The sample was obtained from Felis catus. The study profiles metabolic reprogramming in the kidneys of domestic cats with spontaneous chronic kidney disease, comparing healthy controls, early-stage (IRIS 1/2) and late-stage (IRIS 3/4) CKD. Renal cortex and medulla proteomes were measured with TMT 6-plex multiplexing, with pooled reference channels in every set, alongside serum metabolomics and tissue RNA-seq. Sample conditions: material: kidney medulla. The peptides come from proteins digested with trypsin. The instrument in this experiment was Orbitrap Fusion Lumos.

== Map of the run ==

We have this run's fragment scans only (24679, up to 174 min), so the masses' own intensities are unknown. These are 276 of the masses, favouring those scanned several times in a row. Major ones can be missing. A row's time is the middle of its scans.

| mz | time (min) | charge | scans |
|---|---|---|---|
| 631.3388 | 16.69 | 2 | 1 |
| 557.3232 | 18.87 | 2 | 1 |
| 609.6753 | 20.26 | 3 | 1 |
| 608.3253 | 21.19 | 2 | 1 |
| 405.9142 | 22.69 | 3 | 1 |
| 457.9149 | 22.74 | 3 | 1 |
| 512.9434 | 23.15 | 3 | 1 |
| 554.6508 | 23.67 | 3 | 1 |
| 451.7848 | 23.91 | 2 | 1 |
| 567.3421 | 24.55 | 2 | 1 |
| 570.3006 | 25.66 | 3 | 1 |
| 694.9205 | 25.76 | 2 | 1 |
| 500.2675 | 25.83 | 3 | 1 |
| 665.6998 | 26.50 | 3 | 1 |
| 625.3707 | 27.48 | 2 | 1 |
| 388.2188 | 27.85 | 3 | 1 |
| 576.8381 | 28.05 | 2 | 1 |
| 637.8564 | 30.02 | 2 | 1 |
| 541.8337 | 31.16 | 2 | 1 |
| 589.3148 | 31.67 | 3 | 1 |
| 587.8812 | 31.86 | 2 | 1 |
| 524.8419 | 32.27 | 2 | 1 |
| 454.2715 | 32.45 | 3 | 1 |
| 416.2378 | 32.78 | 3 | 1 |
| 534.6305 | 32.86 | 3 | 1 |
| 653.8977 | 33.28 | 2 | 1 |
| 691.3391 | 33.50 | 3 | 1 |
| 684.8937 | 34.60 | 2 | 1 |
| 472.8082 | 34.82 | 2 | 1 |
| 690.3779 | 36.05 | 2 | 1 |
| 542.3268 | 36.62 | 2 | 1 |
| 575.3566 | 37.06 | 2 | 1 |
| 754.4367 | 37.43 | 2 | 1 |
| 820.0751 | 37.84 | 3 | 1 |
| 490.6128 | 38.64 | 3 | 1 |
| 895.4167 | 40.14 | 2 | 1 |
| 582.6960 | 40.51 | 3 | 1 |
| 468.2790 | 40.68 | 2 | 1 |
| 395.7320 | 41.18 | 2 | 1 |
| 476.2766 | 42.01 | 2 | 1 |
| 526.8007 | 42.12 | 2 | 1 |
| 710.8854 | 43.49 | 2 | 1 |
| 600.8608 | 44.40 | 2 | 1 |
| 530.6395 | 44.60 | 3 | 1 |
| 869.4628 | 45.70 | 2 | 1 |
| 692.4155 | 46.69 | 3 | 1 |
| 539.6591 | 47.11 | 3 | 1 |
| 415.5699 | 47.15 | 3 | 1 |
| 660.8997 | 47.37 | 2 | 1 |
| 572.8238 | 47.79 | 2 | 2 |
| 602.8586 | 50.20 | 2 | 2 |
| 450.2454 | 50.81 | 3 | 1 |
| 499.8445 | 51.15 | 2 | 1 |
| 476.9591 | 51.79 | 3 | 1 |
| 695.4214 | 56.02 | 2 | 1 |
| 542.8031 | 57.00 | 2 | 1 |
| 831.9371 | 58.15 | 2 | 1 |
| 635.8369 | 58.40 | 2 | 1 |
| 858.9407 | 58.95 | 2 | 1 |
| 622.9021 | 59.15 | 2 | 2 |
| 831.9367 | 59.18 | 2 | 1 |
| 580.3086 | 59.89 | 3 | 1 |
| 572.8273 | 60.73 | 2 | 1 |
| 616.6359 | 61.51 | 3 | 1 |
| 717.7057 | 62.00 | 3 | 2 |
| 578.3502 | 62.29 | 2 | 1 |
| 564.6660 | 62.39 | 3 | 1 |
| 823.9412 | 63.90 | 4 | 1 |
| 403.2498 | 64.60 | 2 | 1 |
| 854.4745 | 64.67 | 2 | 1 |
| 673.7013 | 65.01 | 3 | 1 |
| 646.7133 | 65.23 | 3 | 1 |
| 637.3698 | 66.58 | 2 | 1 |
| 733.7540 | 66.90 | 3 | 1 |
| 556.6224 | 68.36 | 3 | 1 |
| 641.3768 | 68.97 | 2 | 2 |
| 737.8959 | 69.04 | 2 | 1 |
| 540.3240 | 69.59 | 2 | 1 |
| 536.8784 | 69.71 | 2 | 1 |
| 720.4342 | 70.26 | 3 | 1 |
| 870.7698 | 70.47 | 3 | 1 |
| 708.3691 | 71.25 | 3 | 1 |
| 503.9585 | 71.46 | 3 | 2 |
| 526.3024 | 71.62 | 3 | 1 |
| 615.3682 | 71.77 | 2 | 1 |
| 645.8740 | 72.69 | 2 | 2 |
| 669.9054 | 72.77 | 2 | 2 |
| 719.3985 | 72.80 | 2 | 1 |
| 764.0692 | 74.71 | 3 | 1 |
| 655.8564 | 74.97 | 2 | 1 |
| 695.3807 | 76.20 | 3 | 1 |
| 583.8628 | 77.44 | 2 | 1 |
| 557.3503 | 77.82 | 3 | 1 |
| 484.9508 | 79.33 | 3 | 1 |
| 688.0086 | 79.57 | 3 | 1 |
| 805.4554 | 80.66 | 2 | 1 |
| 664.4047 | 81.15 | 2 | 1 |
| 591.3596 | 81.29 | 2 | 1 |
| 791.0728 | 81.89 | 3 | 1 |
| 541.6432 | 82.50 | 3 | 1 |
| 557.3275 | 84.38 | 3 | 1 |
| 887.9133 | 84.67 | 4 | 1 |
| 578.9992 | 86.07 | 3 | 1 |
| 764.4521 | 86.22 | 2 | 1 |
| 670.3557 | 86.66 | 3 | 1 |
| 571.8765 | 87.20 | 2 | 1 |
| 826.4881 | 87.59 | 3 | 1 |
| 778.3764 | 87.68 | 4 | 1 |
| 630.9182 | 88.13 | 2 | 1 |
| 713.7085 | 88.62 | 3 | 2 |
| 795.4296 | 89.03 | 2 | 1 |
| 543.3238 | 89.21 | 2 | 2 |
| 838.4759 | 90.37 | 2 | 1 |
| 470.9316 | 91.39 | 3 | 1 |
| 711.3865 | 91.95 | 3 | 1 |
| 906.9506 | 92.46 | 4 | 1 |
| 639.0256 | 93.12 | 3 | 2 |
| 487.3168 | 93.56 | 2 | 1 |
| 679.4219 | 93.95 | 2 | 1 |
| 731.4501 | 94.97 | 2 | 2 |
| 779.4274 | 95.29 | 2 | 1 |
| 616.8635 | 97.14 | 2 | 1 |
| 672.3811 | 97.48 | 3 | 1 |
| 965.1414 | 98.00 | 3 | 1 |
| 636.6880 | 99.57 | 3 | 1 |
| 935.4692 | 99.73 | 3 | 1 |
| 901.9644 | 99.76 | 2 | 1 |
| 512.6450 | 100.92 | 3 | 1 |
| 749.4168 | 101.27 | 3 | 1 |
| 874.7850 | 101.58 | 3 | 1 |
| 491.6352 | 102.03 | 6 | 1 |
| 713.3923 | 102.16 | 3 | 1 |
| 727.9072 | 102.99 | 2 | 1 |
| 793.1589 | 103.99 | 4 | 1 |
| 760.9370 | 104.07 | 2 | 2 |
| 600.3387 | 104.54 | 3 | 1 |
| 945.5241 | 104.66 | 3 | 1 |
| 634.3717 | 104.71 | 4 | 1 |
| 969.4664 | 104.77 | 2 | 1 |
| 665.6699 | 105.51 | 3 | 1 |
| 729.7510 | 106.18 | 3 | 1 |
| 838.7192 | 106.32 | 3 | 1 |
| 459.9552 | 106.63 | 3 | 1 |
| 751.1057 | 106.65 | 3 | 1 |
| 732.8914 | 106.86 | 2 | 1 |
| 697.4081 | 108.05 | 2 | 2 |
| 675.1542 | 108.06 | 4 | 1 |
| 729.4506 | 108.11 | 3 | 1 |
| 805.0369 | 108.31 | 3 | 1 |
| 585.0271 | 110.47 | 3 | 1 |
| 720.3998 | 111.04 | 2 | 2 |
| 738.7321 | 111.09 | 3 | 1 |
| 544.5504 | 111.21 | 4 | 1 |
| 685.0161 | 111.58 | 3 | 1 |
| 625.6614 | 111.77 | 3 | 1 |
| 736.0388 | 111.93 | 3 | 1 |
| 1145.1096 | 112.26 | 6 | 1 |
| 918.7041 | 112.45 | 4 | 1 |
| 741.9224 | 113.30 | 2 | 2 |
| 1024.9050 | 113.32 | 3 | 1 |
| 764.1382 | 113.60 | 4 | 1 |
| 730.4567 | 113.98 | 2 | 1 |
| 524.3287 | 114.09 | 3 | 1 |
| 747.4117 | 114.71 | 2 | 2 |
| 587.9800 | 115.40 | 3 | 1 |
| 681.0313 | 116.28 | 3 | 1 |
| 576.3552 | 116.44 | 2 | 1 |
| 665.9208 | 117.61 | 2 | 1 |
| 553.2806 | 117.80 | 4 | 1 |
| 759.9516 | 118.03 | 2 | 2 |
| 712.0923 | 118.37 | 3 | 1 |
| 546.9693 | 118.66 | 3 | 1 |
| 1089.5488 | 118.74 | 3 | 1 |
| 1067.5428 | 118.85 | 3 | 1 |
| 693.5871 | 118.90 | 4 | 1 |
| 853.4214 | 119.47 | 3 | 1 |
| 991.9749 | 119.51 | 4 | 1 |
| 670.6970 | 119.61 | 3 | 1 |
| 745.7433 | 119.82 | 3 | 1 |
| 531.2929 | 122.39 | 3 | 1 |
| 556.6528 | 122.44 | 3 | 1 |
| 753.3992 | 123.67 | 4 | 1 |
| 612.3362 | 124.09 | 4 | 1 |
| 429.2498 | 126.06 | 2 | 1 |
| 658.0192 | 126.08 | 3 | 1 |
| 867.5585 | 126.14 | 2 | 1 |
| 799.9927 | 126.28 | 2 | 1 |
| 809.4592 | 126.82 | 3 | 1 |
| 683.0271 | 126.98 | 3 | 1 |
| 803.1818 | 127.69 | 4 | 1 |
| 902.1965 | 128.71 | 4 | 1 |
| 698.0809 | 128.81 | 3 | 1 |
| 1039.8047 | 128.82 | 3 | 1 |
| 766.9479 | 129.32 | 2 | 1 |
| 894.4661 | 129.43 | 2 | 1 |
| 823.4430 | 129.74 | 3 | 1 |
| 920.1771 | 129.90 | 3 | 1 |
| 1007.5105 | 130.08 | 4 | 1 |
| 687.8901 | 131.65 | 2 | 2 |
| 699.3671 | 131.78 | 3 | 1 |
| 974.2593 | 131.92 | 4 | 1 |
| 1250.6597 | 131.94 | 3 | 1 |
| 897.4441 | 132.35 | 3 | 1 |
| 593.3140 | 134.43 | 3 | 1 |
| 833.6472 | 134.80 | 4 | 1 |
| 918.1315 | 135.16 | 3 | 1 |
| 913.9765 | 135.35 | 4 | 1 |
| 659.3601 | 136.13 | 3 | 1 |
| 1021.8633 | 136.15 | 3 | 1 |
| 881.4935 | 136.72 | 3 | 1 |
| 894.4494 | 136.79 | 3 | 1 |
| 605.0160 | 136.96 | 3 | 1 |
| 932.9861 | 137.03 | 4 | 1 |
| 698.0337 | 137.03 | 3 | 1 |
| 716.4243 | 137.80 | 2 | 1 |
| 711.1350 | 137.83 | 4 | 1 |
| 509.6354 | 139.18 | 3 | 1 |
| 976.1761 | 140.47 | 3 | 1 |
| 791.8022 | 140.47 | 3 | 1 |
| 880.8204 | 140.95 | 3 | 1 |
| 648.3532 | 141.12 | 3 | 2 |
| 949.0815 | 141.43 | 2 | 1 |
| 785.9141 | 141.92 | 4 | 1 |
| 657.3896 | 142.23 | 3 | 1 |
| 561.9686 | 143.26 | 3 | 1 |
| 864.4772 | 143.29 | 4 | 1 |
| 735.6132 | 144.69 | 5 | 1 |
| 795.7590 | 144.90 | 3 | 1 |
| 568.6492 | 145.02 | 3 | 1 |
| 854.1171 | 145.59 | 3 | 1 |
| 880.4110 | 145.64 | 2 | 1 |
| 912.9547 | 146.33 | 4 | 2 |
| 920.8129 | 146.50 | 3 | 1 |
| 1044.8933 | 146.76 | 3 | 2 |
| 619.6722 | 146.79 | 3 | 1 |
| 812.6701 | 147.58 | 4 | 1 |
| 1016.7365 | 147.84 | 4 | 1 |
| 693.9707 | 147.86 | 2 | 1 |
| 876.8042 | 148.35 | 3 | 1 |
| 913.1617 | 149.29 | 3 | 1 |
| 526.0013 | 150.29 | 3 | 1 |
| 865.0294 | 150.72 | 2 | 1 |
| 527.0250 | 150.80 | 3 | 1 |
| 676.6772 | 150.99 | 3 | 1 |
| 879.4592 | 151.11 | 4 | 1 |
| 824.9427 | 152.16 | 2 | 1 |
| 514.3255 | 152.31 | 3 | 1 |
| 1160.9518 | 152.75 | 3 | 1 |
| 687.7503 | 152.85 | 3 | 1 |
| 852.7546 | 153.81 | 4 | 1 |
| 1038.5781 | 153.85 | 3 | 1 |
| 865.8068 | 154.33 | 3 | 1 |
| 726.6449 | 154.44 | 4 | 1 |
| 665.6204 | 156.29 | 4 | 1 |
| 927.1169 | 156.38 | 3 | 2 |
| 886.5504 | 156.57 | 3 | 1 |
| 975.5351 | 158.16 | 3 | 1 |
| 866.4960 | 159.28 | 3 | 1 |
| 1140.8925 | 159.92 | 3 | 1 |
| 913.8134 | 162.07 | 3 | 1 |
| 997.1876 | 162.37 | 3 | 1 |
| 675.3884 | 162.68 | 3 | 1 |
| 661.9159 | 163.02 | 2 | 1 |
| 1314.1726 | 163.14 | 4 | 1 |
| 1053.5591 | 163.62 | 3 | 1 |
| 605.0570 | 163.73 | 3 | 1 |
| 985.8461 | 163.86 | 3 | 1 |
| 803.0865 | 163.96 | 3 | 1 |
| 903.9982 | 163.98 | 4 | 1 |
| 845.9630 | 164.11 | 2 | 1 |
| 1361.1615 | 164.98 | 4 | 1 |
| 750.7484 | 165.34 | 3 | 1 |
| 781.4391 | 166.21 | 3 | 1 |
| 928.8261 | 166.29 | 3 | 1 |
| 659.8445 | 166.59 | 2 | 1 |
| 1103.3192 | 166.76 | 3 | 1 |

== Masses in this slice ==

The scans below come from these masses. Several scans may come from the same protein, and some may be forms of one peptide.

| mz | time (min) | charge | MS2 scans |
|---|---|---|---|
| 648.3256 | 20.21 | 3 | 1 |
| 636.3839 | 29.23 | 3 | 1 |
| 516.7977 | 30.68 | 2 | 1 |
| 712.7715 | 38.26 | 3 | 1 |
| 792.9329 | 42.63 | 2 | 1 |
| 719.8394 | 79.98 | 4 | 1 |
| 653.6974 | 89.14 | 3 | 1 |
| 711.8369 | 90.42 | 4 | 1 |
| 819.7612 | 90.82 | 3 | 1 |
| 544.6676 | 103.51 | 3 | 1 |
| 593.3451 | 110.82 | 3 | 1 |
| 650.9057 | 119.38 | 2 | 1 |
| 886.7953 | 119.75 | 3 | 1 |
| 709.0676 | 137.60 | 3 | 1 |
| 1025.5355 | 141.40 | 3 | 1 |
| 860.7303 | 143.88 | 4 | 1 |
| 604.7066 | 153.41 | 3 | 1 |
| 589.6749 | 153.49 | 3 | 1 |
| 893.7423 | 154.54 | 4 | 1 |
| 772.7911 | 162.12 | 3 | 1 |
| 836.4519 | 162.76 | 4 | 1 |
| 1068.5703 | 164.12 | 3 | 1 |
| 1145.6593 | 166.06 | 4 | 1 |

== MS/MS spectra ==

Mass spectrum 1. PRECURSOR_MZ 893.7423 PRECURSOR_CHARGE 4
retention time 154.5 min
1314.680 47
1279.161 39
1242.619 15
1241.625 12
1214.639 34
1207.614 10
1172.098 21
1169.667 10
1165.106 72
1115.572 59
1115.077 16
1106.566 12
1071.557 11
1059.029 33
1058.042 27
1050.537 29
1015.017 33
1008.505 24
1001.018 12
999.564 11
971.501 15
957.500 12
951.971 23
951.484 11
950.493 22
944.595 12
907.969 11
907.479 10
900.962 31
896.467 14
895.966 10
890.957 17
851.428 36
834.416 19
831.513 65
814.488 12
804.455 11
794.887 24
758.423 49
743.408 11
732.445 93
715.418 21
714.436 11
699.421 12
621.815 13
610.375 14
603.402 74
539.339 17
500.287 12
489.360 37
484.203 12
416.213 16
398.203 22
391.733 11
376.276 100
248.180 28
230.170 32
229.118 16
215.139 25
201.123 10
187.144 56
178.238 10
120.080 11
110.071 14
Ranking: {"(+229.16)-TLNSISTSTDAASVVHSTDLVVEAIVENLK(+229.16)": "90%"}
Interpreted peaks: 376.276 is y1 | 489.360 is y2 | 603.402 is y3 | 732.445 is y4 | 831.513 is y5 | 944.595 is y6 | 907.479 is b16^2+ | 1059.029 is b19^2+ | 1115.572 is b20^2+ | 1165.106 is b21^2+ | 1214.639 is b22^2+ | 1279.161 is b23^2+ | 1314.680 is b24^2+ | 714.436 is y4-H2O | 715.418 is y4-NH3 | 814.488 is y5-NH3 | 1106.566 is b20-H2O^2+ | 201.123 is int. SI | 229.118 is int. DL | 110.071 is immonium H | 230.170 is cleaved tag

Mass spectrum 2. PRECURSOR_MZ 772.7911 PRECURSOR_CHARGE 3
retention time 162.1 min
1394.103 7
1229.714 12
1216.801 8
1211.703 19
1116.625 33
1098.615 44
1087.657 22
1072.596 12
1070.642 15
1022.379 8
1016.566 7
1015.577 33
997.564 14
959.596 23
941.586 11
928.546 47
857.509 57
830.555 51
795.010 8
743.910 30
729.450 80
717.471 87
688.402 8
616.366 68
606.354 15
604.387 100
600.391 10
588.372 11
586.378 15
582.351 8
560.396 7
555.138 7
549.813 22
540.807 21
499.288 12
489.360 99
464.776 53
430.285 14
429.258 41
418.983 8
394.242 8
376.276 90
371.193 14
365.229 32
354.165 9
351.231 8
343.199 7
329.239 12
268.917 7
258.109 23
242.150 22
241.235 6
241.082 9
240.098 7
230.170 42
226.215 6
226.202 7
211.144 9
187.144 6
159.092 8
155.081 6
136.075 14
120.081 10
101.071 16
Ranking: {"(+229.16)-VTWIQASTLQELLDLK(+229.16)": "99%"}
Interpreted peaks: 376.276 is y1 | 489.360 is y2 | 604.387 is y3 | 717.471 is y4 | 830.555 is y5 | 959.596 is y6 | 1087.657 is y7 | 329.239 is b1 | 430.285 is b2 | 616.366 is b3 | 729.450 is b4 | 857.509 is b5 | 928.546 is b6 | 1015.577 is b7 | 1116.625 is b8 | 1229.714 is b9 | 586.378 is y3-H2O | 941.586 is y6-H2O | 997.564 is b7-H2O | 1098.615 is b8-H2O | 1211.703 is b9-H2O | 588.372 is a3 | 240.098 is int. QE-H2O | 242.150 is int. IQ | 258.109 is int. QE | 343.199 is int. TLQ | 371.193 is int. LQE | 101.071 is immonium Q | 159.092 is immonium W | 230.170 is cleaved tag

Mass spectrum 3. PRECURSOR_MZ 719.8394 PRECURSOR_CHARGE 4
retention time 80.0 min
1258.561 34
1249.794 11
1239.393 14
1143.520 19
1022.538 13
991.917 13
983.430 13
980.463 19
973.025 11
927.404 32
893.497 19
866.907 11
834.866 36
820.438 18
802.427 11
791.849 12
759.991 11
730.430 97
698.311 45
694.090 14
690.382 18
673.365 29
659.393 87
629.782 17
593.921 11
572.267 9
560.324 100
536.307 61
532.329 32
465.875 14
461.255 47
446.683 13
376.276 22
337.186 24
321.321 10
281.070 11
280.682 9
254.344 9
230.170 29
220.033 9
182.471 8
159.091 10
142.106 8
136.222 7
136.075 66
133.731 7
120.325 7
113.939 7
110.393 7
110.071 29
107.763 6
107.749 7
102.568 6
Ranking: no reliable match
Part of the spectrum fits: (+229.16)-GSSVVAYEGQSWHDYC(+57.02)FHC(+57.02)K(+229.16), charge 4, m/z 719.59; its peaks: 376.276 is y1 | 461.255 is b3 | 536.307 is y2 | 560.324 is b4 | 659.393 is b5 | 673.365 is y3 | 730.430 is b6 | 820.438 is y4 | 893.497 is b7 | 980.463 is y5 | 1022.538 is b8 | 1258.561 is y7

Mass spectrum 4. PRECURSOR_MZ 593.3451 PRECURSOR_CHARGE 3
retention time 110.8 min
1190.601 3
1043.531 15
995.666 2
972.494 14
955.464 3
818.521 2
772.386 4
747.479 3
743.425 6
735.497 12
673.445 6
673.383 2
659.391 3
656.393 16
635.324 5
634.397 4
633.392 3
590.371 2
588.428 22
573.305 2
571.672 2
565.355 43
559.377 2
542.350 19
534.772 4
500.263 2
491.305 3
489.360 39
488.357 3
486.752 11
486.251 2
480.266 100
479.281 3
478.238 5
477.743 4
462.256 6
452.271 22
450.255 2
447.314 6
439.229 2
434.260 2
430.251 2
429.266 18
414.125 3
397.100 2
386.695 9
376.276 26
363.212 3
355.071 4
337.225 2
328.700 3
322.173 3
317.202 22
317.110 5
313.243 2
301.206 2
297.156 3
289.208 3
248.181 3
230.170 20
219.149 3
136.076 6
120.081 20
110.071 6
Ranking: {"(+229.16)-AGALNSNDAFVLK(+229.16)": "99%"}
Interpreted peaks: 376.276 is y1 | 489.360 is y2 | 588.428 is y3 | 735.497 is y4 | 301.206 is b1 | 429.266 is b3 | 542.350 is b4 | 656.393 is b5 | 743.425 is b6 | 972.494 is b8 | 1043.531 is b9 | 1190.601 is b10 | 955.464 is b8-NH3 | 317.110 is int. SND | 120.081 is immonium F | 230.170 is cleaved tag

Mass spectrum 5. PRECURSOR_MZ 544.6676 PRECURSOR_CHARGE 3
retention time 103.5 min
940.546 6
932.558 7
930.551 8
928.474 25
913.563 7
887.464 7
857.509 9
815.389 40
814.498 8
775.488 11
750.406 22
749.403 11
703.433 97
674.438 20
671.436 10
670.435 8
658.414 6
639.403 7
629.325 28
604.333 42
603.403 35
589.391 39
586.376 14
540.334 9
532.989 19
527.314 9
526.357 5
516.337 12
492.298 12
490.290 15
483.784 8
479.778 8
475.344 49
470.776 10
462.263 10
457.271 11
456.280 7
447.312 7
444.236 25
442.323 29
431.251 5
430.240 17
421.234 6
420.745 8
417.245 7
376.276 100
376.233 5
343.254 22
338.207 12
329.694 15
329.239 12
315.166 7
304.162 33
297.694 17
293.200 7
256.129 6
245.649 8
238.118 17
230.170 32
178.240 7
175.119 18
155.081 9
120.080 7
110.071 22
Ranking: {"(+229.16)-VLFNPGTAQVK(+229.16)": "99%"}
Interpreted peaks: 376.276 is y1 | 475.344 is y2 | 603.403 is y3 | 674.438 is y4 | 775.488 is y5 | 329.239 is b1 | 442.323 is b2 | 589.391 is b3 | 703.433 is b4 | 857.509 is b6 | 586.376 is y3-NH3 | 814.498 is y6-H2O | 456.280 is y7-H2O^2+ | 940.546 is b7-H2O | 238.118 is int. PGT-H2O | 256.129 is int. PGT | 120.080 is immonium F | 230.170 is cleaved tag

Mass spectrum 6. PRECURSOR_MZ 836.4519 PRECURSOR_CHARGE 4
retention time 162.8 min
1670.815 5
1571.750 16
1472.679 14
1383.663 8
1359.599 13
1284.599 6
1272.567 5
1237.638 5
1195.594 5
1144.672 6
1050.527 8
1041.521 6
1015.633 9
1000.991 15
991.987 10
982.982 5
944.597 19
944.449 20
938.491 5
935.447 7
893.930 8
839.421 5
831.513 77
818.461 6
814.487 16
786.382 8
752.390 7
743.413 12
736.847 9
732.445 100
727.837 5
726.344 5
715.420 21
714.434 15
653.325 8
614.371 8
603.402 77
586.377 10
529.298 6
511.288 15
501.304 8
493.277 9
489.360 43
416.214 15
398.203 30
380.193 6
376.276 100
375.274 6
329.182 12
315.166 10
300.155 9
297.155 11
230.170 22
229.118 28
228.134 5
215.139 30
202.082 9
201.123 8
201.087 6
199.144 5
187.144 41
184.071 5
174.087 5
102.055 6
Against scan 1, the neutral mass is about 229.16 Da lighter. Shared peaks include scan 1's y1, y2, y3, y4, y5 and y6. Moved by the same mass, divided by the ion's charge: scan 1's b19^2+ to 944.449, b20^2+ to 1000.991, b21^2+ to 1050.527.
Ranking: {"TLNSISTSTDAASVVHSTDLVVEAIVENLK(+229.16)": "99%"}
Interpreted peaks: 376.276 is y1 | 489.360 is y2 | 603.402 is y3 | 732.445 is y4 | 831.513 is y5 | 944.597 is y6 | 1015.633 is y7 | 1144.672 is y8 | 215.139 is b2 | 329.182 is b3 | 416.214 is b4 | 529.298 is b5 | 944.449 is b19^2+ | 1000.991 is b20^2+ | 1050.527 is b21^2+ | 586.377 is y3-NH3 | 714.434 is y4-H2O | 715.420 is y4-NH3 | 814.487 is y5-NH3 | 398.203 is b4-H2O | 511.288 is b5-H2O | 935.447 is b19-H2O^2+ | 991.987 is b20-H2O^2+ | 1041.521 is b21-H2O^2+ | 187.144 is a2 | 501.304 is a5 | 174.087 is int. NS-CO | 184.071 is int. NS-H2O | 199.144 is int. VV | 201.087 is int. EA | 201.123 is int. SI | 202.082 is int. NS | 228.134 is int. LN | 229.118 is int. DL | 297.155 is int. LNS-H2O | 300.155 is int. VEA | 315.166 is int. LNS | 102.055 is immonium E | 230.170 is cleaved tag

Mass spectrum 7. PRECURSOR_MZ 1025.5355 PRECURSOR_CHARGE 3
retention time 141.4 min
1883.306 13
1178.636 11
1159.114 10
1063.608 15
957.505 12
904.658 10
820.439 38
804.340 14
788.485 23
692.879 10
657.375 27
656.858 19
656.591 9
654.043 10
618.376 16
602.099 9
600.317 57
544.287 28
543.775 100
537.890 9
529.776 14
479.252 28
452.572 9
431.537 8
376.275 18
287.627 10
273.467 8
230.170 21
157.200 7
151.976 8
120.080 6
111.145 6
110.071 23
Ranking: {"(+229.16)-AQDLYHELLAQEGQADFQGLQNK(+229.16)": "99%"}
Interpreted peaks: 376.275 is y1 | 618.376 is y3 | 788.485 is y5 | 1063.608 is y7 | 1178.636 is y8 | 544.287 is b3 | 657.375 is b4 | 820.439 is b5 | 957.505 is b6 | 479.252 is b6^2+ | 543.775 is b7^2+ | 600.317 is b8^2+ | 656.858 is b9^2+ | 110.071 is immonium H | 120.080 is immonium F | 230.170 is cleaved tag

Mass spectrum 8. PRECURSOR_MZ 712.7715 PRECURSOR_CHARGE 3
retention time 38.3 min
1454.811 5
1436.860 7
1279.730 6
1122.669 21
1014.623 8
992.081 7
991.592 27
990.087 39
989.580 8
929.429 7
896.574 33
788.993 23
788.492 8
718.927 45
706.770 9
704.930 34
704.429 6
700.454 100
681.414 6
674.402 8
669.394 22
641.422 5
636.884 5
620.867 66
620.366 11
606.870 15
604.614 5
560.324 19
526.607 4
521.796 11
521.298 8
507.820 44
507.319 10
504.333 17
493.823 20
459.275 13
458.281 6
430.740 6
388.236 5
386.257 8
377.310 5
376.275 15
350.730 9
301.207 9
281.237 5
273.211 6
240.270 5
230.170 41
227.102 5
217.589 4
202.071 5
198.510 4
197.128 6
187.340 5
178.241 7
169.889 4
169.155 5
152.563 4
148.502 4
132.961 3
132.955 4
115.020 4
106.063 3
Ranking: {"(+229.16)-ASATPK(+229.16)PEPVPVQK(+229.16)": "99%"}
Interpreted peaks: 376.275 is y1 | 504.333 is y2 | 700.454 is y4 | 350.730 is y4^2+ | 896.574 is y6 | 1122.669 is y8 | 788.993 is y10^2+ | 301.207 is b1 | 388.236 is b2 | 459.275 is b3 | 560.324 is b4 | 1014.623 is b6 | 507.820 is b6^2+ | 620.867 is b8^2+ | 669.394 is b9^2+ | 1436.860 is b10 | 718.927 is b10^2+ | 273.211 is a1 | 706.770 is precursor-H2O^3+ | 197.128 is int. PV | 227.102 is int. PE | 681.414 is int. PK(+229.16)PE | 230.170 is cleaved tag

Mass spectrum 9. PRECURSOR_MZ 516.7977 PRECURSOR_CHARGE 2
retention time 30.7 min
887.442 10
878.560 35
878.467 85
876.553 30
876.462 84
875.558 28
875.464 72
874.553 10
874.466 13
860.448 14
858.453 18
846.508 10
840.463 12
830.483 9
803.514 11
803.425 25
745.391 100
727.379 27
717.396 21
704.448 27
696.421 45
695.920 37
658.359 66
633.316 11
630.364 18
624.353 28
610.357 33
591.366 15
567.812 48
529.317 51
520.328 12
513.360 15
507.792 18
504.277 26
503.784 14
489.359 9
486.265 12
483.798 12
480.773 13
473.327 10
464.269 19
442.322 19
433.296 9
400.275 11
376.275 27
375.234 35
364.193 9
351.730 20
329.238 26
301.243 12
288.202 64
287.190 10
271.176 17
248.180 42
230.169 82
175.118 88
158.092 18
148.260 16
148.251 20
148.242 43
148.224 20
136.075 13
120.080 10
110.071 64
Ranking: {"(+229.16)-GIEESLR": "85%"}
Interpreted peaks: 175.118 is y1 | 288.202 is y2 | 375.234 is y3 | 504.277 is y4 | 633.316 is y5 | 287.190 is b1 | 400.275 is b2 | 529.317 is b3 | 658.359 is b4 | 745.391 is b5 | 158.092 is y1-NH3 | 271.176 is y2-NH3 | 486.265 is y4-H2O | 727.379 is b5-H2O | 840.463 is b6-H2O | 630.364 is a4 | 717.396 is a5 | 507.792 is precursor-H2O^2+ | 230.169 is cleaved tag

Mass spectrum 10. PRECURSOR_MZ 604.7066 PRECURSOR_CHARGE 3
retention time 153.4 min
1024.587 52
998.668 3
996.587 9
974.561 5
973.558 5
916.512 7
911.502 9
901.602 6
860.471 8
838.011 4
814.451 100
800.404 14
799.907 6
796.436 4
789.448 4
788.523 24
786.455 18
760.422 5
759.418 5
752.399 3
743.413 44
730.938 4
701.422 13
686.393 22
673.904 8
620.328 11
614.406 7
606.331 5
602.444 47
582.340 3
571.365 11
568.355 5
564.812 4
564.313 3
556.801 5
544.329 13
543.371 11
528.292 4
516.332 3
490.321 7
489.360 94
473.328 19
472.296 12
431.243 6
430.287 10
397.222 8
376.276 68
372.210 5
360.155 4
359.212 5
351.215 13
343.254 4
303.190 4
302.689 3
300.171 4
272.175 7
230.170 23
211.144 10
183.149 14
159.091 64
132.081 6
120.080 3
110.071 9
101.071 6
Ranking: {"(+229.16)-ELVDGAPLWLLK(+229.16)": "99%"}
Interpreted peaks: 376.276 is y1 | 489.360 is y2 | 602.444 is y3 | 788.523 is y4 | 901.602 is y5 | 998.668 is y6 | 359.212 is b1 | 472.296 is b2 | 571.365 is b3 | 686.393 is b4 | 743.413 is b5 | 814.451 is b6 | 911.502 is b7 | 1024.587 is b8 | 796.436 is b6-H2O | 543.371 is a3 | 786.455 is a6 | 996.587 is a8 | 183.149 is int. PL-CO | 211.144 is int. PL | 272.175 is int. LW-CO | 300.171 is int. LW | 397.222 is int. PLW | 159.091 is immonium W | 230.170 is cleaved tag

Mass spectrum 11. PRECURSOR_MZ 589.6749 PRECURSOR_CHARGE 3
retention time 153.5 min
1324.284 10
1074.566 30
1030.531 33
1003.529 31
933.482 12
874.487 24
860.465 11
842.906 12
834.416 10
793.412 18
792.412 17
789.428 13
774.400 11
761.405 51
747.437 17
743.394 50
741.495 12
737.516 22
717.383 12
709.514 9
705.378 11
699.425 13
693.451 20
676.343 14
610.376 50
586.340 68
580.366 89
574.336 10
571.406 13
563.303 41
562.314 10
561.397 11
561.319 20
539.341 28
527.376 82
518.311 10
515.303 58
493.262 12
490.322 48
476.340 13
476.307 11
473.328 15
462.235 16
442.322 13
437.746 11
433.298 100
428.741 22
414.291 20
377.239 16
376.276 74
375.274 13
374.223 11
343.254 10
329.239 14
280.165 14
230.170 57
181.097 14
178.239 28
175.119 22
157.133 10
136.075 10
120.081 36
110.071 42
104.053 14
Ranking: {"(+229.16)-GFEPTLEALFGK(+229.16)": "99%"}
Interpreted peaks: 376.276 is y1 | 433.298 is y2 | 580.366 is y3 | 693.451 is y4 | 563.303 is b3 | 761.405 is b5 | 874.487 is b6 | 1003.529 is b7 | 1074.566 is b8 | 743.394 is b5-H2O | 120.081 is immonium F | 230.170 is cleaved tag

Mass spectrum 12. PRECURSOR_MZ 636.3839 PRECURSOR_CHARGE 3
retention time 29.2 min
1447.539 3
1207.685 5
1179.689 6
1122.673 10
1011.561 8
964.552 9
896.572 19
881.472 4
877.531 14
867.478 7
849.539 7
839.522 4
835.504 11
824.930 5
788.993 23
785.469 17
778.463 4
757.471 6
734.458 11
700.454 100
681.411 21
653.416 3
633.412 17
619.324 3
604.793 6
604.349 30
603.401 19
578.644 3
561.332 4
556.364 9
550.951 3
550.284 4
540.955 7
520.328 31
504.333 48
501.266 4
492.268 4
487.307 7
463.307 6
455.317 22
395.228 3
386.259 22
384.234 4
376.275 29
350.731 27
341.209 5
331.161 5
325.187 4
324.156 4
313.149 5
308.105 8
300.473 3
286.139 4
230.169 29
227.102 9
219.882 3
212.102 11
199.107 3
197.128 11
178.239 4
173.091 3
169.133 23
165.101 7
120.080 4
Relative to scan 8, the neutral mass is about 229.16 Da lighter. Shared peaks include that scan's y1, y2, y4, y4^2+, y6, y8 and y10^2+. Shifted by that mass, divided by the ion's charge: that scan's b4 to 331.161, b6 to 785.469, b10 to 1207.685, b10^2+ to 604.349.
Ranking: {"ASATPK(+229.16)PEPVPVQK(+229.16)": "99%"}
Interpreted peaks: 376.275 is y1 | 504.333 is y2 | 603.401 is y3 | 700.454 is y4 | 350.731 is y4^2+ | 896.572 is y6 | 1122.673 is y8 | 788.993 is y10^2+ | 839.522 is y11^2+ | 331.161 is b4 | 785.469 is b6 | 1011.561 is b8 | 1207.685 is b10 | 604.349 is b10^2+ | 487.307 is y2-NH3 | 212.102 is b3-H2O | 313.149 is b4-H2O | 384.234 is b6-H2O^2+ | 757.471 is a6 | 1179.689 is a10 | 169.133 is int. PV-CO | 173.091 is int. AT | 197.128 is int. PV | 199.107 is int. TP | 227.102 is int. PE | 324.156 is int. PEP | 325.187 is int. PVQ | 455.317 is int. PK(+229.16) | 556.364 is int. TPK(+229.16) | 653.416 is int. TPK(+229.16)P | 681.411 is int. PK(+229.16)PE | 778.463 is int. PK(+229.16)PEP | 877.531 is int. PK(+229.16)PEPV | 230.169 is cleaved tag

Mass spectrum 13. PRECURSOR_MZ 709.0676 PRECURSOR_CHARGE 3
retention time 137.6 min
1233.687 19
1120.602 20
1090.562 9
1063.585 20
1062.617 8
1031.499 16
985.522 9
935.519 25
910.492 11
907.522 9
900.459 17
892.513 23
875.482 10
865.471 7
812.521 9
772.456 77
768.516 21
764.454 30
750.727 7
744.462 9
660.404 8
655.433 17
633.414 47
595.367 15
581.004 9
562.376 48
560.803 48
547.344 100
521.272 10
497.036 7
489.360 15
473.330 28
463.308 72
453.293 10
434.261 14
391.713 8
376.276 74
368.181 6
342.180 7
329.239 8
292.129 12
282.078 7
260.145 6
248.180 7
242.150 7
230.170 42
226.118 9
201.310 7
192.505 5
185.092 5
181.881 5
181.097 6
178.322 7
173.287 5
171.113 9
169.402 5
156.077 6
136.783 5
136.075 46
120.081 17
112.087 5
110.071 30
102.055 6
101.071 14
Ranking: {"(+229.16)-GFLPQYQGLQMAVSK(+229.16)": "99%"}
Interpreted peaks: 376.276 is y1 | 463.308 is y2 | 562.376 is y3 | 633.414 is y4 | 764.454 is y5 | 892.513 is y6 | 1062.617 is y8 | 434.261 is b2 | 547.344 is b3 | 772.456 is b5 | 935.519 is b6 | 1063.585 is b7 | 1120.602 is b8 | 1233.687 is b9 | 875.482 is y6-NH3 | 744.462 is a5 | 907.522 is a6 | 171.113 is int. GL | 226.118 is int. PQ | 242.150 is int. LQ | 292.129 is int. QY | 101.071 is immonium Q | 120.081 is immonium F | 136.075 is immonium Y | 230.170 is cleaved tag

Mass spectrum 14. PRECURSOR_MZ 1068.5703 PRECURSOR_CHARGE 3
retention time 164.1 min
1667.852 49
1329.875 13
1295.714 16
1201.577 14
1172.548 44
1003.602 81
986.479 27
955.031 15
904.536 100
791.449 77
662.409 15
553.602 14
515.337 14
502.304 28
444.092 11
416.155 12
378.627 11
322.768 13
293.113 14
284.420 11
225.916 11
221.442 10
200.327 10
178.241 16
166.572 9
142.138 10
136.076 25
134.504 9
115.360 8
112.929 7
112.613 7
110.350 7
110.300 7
Ranking: {"(+229.16)-LTAFELVYEQIPATLIADSTAAAAMAHR": "90%"}
Interpreted peaks: 986.479 is y10 | 1172.548 is y12 | 1667.852 is y17 | 515.337 is b3 | 662.409 is b4 | 791.449 is b5 | 904.536 is b6 | 1003.602 is b7 | 1295.714 is b9 | 293.113 is int. YE | 136.076 is immonium Y

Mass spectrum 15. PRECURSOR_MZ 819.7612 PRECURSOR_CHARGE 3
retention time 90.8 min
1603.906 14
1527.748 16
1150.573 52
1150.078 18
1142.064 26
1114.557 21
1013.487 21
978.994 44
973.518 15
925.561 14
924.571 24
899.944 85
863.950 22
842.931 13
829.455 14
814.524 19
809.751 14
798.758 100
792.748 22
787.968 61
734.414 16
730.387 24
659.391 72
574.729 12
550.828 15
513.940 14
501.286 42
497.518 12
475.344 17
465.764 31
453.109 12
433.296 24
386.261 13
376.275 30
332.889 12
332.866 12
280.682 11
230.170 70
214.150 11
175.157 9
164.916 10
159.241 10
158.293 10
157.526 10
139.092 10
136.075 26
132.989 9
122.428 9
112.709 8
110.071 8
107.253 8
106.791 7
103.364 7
Ranking: {"(+229.16)-GVN(+0.98)TGAVGSYIYDRDPEGK(+229.16)": "99%"}
Interpreted peaks: 376.275 is y1 | 433.296 is y2 | 659.391 is y4 | 465.764 is y6^2+ | 978.994 is y16^2+ | 386.261 is b2 | 501.286 is b3 | 730.387 is b6 | 829.455 is b7 | 973.518 is b9 | 1527.748 is b13 | 899.944 is b15^2+ | 136.075 is immonium Y | 230.170 is cleaved tag

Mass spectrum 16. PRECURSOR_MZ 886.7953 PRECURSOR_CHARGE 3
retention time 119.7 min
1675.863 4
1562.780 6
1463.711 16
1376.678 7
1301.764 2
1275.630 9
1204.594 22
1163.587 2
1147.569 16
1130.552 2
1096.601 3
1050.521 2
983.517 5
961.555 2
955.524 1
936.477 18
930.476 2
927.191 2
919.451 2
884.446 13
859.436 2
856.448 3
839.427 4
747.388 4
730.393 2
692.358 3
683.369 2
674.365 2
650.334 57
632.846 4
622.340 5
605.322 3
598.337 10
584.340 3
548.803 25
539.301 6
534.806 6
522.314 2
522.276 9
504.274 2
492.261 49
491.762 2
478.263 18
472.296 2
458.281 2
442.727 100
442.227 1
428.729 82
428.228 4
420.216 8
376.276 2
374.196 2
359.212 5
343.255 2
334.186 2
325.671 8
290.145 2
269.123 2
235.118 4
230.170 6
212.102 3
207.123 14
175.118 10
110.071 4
Ranking: {"(+229.16)-EYQPHVIVSTAGPNPFSTLTDR": "99%"}
Interpreted peaks: 175.118 is y1 | 290.145 is y2 | 504.274 is y4 | 605.322 is y5 | 692.358 is y6 | 839.427 is y7 | 420.216 is y7^2+ | 936.477 is y8 | 1050.521 is y9 | 1147.569 is y10 | 1204.594 is y11 | 1275.630 is y12 | 1376.678 is y13 | 1463.711 is y14 | 1562.780 is y15 | 1675.863 is y16 | 359.212 is b1 | 522.276 is b2 | 650.334 is b3 | 747.388 is b4 | 884.446 is b5 | 442.727 is b5^2+ | 983.517 is b6 | 492.261 is b6^2+ | 1096.601 is b7 | 548.803 is b7^2+ | 598.337 is b8^2+ | 919.451 is y8-NH3 | 1130.552 is y10-NH3 | 632.846 is b9-H2O^2+ | 683.369 is b10-H2O^2+ | 622.340 is a3 | 856.448 is a5 | 955.524 is a6 | 207.123 is int. PH-CO | 212.102 is int. PN | 235.118 is int. PH | 269.123 is int. GPN | 334.186 is int. PHV | 110.071 is immonium H | 230.170 is cleaved tag

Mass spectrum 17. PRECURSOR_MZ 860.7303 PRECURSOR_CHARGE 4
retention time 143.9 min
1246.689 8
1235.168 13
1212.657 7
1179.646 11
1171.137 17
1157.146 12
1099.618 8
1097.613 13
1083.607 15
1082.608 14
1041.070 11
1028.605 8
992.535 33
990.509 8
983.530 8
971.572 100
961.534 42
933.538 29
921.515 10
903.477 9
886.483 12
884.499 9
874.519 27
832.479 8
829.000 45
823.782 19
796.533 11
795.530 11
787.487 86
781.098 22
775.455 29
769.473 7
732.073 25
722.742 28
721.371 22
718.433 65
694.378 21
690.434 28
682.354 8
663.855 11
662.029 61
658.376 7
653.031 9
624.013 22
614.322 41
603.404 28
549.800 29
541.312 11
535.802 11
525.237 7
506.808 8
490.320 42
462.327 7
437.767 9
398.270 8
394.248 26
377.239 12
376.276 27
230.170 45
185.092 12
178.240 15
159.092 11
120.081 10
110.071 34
Ranking: {"(+229.16)-FIIDGWHEVDAK(+229.16)NPLFQPSPSLNK(+229.16)": "99%"}
Interpreted peaks: 376.276 is y1 | 690.434 is y4 | 787.487 is y5 | 394.248 is y5^2+ | 874.519 is y6 | 437.767 is y6^2+ | 971.572 is y7 | 1246.689 is y9 | 377.239 is b1 | 490.320 is b2 | 603.404 is b3 | 718.433 is b4 | 775.455 is b5 | 961.534 is b6 | 549.800 is b7^2+ | 614.322 is b8^2+ | 663.855 is b9^2+ | 721.371 is b10^2+ | 624.013 is b12^3+ | 992.535 is b13^2+ | 662.029 is b13^3+ | 1041.070 is b14^2+ | 694.378 is b14^3+ | 1097.613 is b15^2+ | 732.073 is b15^3+ | 1171.137 is b16^2+ | 781.098 is b16^3+ | 1235.168 is b17^2+ | 823.782 is b17^3+ | 769.473 is y5-H2O | 1082.608 is y8-NH3 | 541.312 is y8-H2O^2+ | 983.530 is b13-H2O^2+ | 462.327 is a2 | 933.538 is a6 | 185.092 is int. PS | 658.376 is int. DAK(+229.16)N | 110.071 is immonium H | 120.081 is immonium F | 159.092 is immonium W | 230.170 is cleaved tag | 1083.607 is y8-NH3 isotope

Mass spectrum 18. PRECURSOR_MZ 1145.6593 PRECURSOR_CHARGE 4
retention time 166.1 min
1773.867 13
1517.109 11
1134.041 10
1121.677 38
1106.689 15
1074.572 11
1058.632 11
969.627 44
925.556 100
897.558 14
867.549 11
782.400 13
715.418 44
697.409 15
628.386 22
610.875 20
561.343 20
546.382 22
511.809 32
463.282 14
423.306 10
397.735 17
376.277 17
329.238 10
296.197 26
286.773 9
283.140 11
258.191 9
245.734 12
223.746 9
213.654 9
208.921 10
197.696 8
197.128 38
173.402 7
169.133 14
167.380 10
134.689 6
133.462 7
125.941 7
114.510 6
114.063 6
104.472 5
Ranking: {"(+229.16)-VADLSPIPVVLYSVPANTGLDLPVDAVVTLSQHPNIVGIK(+229.16)": "90%"}
Interpreted peaks: 376.277 is y1 | 546.382 is y3 | 969.627 is y7 | 1106.689 is y8 | 329.238 is b1 | 628.386 is b4 | 715.418 is b5 | 925.556 is b7 | 1121.677 is b9 | 697.409 is b5-H2O | 897.558 is a7 | 169.133 is int. PV-CO | 197.128 is int. PV | 283.140 is int. PAN | 296.197 is int. PVV

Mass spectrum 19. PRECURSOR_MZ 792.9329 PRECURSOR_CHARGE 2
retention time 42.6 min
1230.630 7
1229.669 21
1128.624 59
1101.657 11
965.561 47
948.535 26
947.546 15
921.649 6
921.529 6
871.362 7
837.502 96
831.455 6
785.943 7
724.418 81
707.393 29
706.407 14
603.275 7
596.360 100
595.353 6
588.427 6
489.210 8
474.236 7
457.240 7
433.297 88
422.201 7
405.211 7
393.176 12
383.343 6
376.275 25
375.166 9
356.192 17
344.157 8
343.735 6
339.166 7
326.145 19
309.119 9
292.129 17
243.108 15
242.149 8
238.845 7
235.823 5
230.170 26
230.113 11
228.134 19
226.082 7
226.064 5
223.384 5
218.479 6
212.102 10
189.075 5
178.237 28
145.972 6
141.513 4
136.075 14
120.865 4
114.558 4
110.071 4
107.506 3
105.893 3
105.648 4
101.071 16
Ranking: {"INQTYQLQYGK(+229.16)": "99%"}
Interpreted peaks: 376.275 is y1 | 433.297 is y2 | 596.360 is y3 | 724.418 is y4 | 837.502 is y5 | 965.561 is y6 | 1128.624 is y7 | 1229.669 is y8 | 228.134 is b2 | 356.192 is b3 | 457.240 is b4 | 706.407 is y4-H2O | 707.393 is y4-NH3 | 948.535 is y6-NH3 | 339.166 is b3-NH3 | 603.275 is b5-NH3 | 212.102 is int. QT-H2O | 230.113 is int. QT | 242.149 is int. QL | 243.108 is int. NQ | 292.129 is int. YQ | 326.145 is int. NQT-H2O | 344.157 is int. NQT | 375.166 is int. QTY-H2O | 393.176 is int. QTY | 405.211 is int. YQL | 101.071 is immonium Q | 136.075 is immonium Y | 230.170 is cleaved tag

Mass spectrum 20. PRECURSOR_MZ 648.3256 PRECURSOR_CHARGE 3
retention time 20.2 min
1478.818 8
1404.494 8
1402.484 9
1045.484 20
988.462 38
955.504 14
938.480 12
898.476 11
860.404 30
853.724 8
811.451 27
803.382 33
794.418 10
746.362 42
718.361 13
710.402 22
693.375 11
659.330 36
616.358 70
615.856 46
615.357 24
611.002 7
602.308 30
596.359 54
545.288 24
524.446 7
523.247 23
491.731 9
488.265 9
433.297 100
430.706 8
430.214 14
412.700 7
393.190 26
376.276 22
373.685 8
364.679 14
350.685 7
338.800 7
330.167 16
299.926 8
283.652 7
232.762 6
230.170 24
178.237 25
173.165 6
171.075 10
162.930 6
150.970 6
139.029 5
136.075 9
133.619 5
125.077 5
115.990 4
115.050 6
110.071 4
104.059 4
Ranking: {"(+229.16)-GSGGGGGSGGQGSTNYGK(+229.16)": "99%"}
Interpreted peaks: 376.276 is y1 | 433.297 is y2 | 596.359 is y3 | 710.402 is y4 | 811.451 is y5 | 898.476 is y6 | 955.504 is y7 | 488.265 is b4 | 545.288 is b5 | 602.308 is b6 | 659.330 is b7 | 746.362 is b8 | 803.382 is b9 | 860.404 is b10 | 988.462 is b11 | 1045.484 is b12 | 693.375 is y4-NH3 | 794.418 is y5-NH3 | 938.480 is y7-NH3 | 115.050 is int. GG | 136.075 is immonium Y | 230.170 is cleaved tag

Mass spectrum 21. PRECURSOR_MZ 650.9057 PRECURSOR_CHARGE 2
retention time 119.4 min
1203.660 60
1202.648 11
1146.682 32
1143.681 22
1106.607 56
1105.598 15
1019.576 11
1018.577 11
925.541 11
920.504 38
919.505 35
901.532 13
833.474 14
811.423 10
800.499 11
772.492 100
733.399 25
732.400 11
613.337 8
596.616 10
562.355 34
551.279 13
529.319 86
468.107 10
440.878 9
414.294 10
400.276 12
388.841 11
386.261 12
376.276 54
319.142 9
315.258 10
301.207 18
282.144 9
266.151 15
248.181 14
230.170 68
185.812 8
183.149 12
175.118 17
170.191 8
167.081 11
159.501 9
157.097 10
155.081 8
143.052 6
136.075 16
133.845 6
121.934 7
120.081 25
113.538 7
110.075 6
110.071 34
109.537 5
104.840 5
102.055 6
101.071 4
Ranking: {"(+229.16)-ALDPLWK(+229.16)": "90%"}
Interpreted peaks: 376.276 is y1 | 562.355 is y2 | 772.492 is y4 | 301.207 is b1 | 414.294 is b2 | 529.319 is b3 | 925.541 is b6 | 230.170 is cleaved tag

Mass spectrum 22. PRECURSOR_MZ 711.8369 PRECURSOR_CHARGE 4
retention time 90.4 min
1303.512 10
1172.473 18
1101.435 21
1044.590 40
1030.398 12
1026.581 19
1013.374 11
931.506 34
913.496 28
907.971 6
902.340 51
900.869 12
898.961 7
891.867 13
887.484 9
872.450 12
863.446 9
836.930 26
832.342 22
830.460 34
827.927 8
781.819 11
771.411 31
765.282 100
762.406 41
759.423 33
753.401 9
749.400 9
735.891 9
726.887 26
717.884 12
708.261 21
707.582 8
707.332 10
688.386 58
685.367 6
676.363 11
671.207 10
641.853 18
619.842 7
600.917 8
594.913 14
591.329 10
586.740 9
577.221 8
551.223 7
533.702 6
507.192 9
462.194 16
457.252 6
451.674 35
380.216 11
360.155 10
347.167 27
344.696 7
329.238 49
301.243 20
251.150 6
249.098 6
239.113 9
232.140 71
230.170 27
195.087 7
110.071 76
Ranking: {"(+229.16)-VPFDAATLHTSTAMAAQHGMDDDGR": "99%"}
Interpreted peaks: 232.140 is y2 | 347.167 is y3 | 462.194 is y4 | 577.221 is y5 | 708.261 is y6 | 765.282 is y7 | 902.340 is y8 | 451.674 is y8^2+ | 1030.398 is y9 | 1101.435 is y10 | 551.223 is y10^2+ | 1172.473 is y11 | 586.740 is y11^2+ | 1303.512 is y12 | 781.819 is y15^2+ | 832.342 is y16^2+ | 900.869 is y17^2+ | 600.917 is y17^3+ | 329.238 is b1 | 688.386 is b4 | 759.423 is b5 | 830.460 is b6 | 931.506 is b7 | 1044.590 is b8 | 591.329 is b9^2+ | 641.853 is b10^2+ | 685.367 is b11^2+ | 735.891 is b12^2+ | 771.411 is b13^2+ | 836.930 is b14^2+ | 872.450 is b15^2+ | 907.971 is b16^2+ | 1013.374 is y9-NH3 | 507.192 is y9-NH3^2+ | 891.867 is y17-H2O^2+ | 913.496 is b7-H2O | 1026.581 is b8-H2O | 676.363 is b11-H2O^2+ | 726.887 is b12-H2O^2+ | 762.406 is b13-H2O^2+ | 827.927 is b14-H2O^2+ | 863.446 is b15-H2O^2+ | 898.961 is b16-H2O^2+ | 301.243 is a1 | 707.332 is precursor-H2O^4+ | 707.582 is precursor-NH3^4+ | 195.087 is int. HG | 239.113 is int. HT | 251.150 is int. LH | 360.155 is int. PFD | 110.071 is immonium H | 230.170 is cleaved tag

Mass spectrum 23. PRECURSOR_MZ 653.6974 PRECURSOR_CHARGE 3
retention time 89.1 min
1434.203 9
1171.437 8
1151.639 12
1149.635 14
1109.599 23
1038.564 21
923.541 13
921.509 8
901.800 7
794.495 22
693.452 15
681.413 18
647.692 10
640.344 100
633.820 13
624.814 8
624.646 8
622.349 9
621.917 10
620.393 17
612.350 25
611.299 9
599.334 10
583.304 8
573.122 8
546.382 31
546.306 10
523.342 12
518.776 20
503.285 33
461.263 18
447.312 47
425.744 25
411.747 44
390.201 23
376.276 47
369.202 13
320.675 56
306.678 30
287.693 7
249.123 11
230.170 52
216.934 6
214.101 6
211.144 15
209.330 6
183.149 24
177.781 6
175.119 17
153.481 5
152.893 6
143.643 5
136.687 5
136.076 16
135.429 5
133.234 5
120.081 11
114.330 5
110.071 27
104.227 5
Ranking: {"(+229.16)-C(+57.02)LHPLAN(+0.98)ETFVAK(+229.16)": "99%"}
Interpreted peaks: 376.276 is y1 | 447.312 is y2 | 546.382 is y3 | 693.452 is y4 | 794.495 is y5 | 923.541 is y6 | 1038.564 is y7 | 1109.599 is y8 | 390.201 is b1 | 503.285 is b2 | 640.344 is b3 | 320.675 is b3^2+ | 369.202 is b4^2+ | 425.744 is b5^2+ | 921.509 is b6 | 461.263 is b6^2+ | 518.776 is b7^2+ | 633.820 is b9^2+ | 624.814 is b9-H2O^2+ | 612.350 is a3 | 647.692 is precursor-H2O^3+ | 183.149 is int. PL-CO | 211.144 is int. PL | 249.123 is int. TF | 110.071 is immonium H | 120.081 is immonium F | 230.170 is cleaved tag

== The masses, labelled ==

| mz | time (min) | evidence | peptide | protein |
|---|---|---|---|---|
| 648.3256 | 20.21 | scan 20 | (+229.16)-GSGGGGGSGGQGSTNYGK(+229.16) | Heterogeneous nuclear ribonucleoprotein A/B (Q9XSY6) |
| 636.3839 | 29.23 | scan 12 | ASATPK(+229.16)PEPVPVQK(+229.16) | PDLIM5 |
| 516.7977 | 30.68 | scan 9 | (+229.16)-GIEESLR | HADH |
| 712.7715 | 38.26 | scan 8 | (+229.16)-ASATPK(+229.16)PEPVPVQK(+229.16) | PDLIM5 |
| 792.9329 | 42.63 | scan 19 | INQTYQLQYGK(+229.16) | ANXA5 |
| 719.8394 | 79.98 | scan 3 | unassigned | - |
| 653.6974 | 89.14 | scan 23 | (+229.16)-C(+57.02)LHPLAN(+0.98)ETFVAK(+229.16) | FHL1 |
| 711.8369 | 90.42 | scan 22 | (+229.16)-VPFDAATLHTSTAMAAQHGMDDDGR | GSN |
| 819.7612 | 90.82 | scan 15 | (+229.16)-GVN(+0.98)TGAVGSYIYDRDPEGK(+229.16) | CRIP2 |
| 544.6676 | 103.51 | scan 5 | (+229.16)-VLFNPGTAQVK(+229.16) | XDH |
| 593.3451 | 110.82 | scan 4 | (+229.16)-AGALNSNDAFVLK(+229.16) | GSN |
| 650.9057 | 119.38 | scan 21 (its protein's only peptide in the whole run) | (+229.16)-ALDPLWK(+229.16) | CDC42BPB (rests on one peptide) |
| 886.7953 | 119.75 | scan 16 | (+229.16)-EYQPHVIVSTAGPNPFSTLTDR | ADD1 |
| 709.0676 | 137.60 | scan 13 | (+229.16)-GFLPQYQGLQMAVSK(+229.16) | AMN |
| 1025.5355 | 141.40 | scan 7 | (+229.16)-AQDLYHELLAQEGQADFQGLQNK(+229.16) | APOB |
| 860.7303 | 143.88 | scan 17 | (+229.16)-FIIDGWHEVDAK(+229.16)NPLFQPSPSLNK(+229.16) | HADH |
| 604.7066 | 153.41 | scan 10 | (+229.16)-ELVDGAPLWLLK(+229.16) | FBXO2 |
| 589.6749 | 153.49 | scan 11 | (+229.16)-GFEPTLEALFGK(+229.16) | APOB |
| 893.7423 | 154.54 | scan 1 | (+229.16)-TLNSISTSTDAASVVHSTDLVVEAIVENLK(+229.16) | HADH |
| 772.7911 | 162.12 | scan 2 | (+229.16)-VTWIQASTLQELLDLK(+229.16) | XDH |
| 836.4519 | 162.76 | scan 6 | TLNSISTSTDAASVVHSTDLVVEAIVENLK(+229.16) | HADH |
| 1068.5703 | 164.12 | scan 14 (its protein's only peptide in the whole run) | (+229.16)-LTAFELVYEQIPATLIADSTAAAAMAHR | MRI1 (rests on one peptide) |
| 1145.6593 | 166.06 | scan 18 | (+229.16)-VADLSPIPVVLYSVPANTGLDLPVDAVVTLSQHPNIVGIK(+229.16) | HOGA1 |

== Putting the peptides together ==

- Scans 1, 6, 9 and 17: 3 peptides of 3-hydroxyacyl-CoA dehydrogenase (HADH, A0ABI7YC58). These scans cover residues 69-75, 96-125 and 272-295 of its 314 residues.
- Scans 2 and 5: 2 peptides of Xanthine dehydrogenase/oxidase (XDH, Q9MYW6). These scans cover residues 234-249 and 438-448 of its 1331 residues.
- Scans 4 and 22: 2 peptides of Gelsolin (GSN, A0ABI7X3H6). These scans cover residues 429-453 and 594-606 of its 791 residues.
- Scans 7 and 11: 2 peptides of Vitellogenin domain-containing protein (APOB, A0ABI7X5H2). These scans cover residues 691-702 and 4018-4040 of its 4441 residues.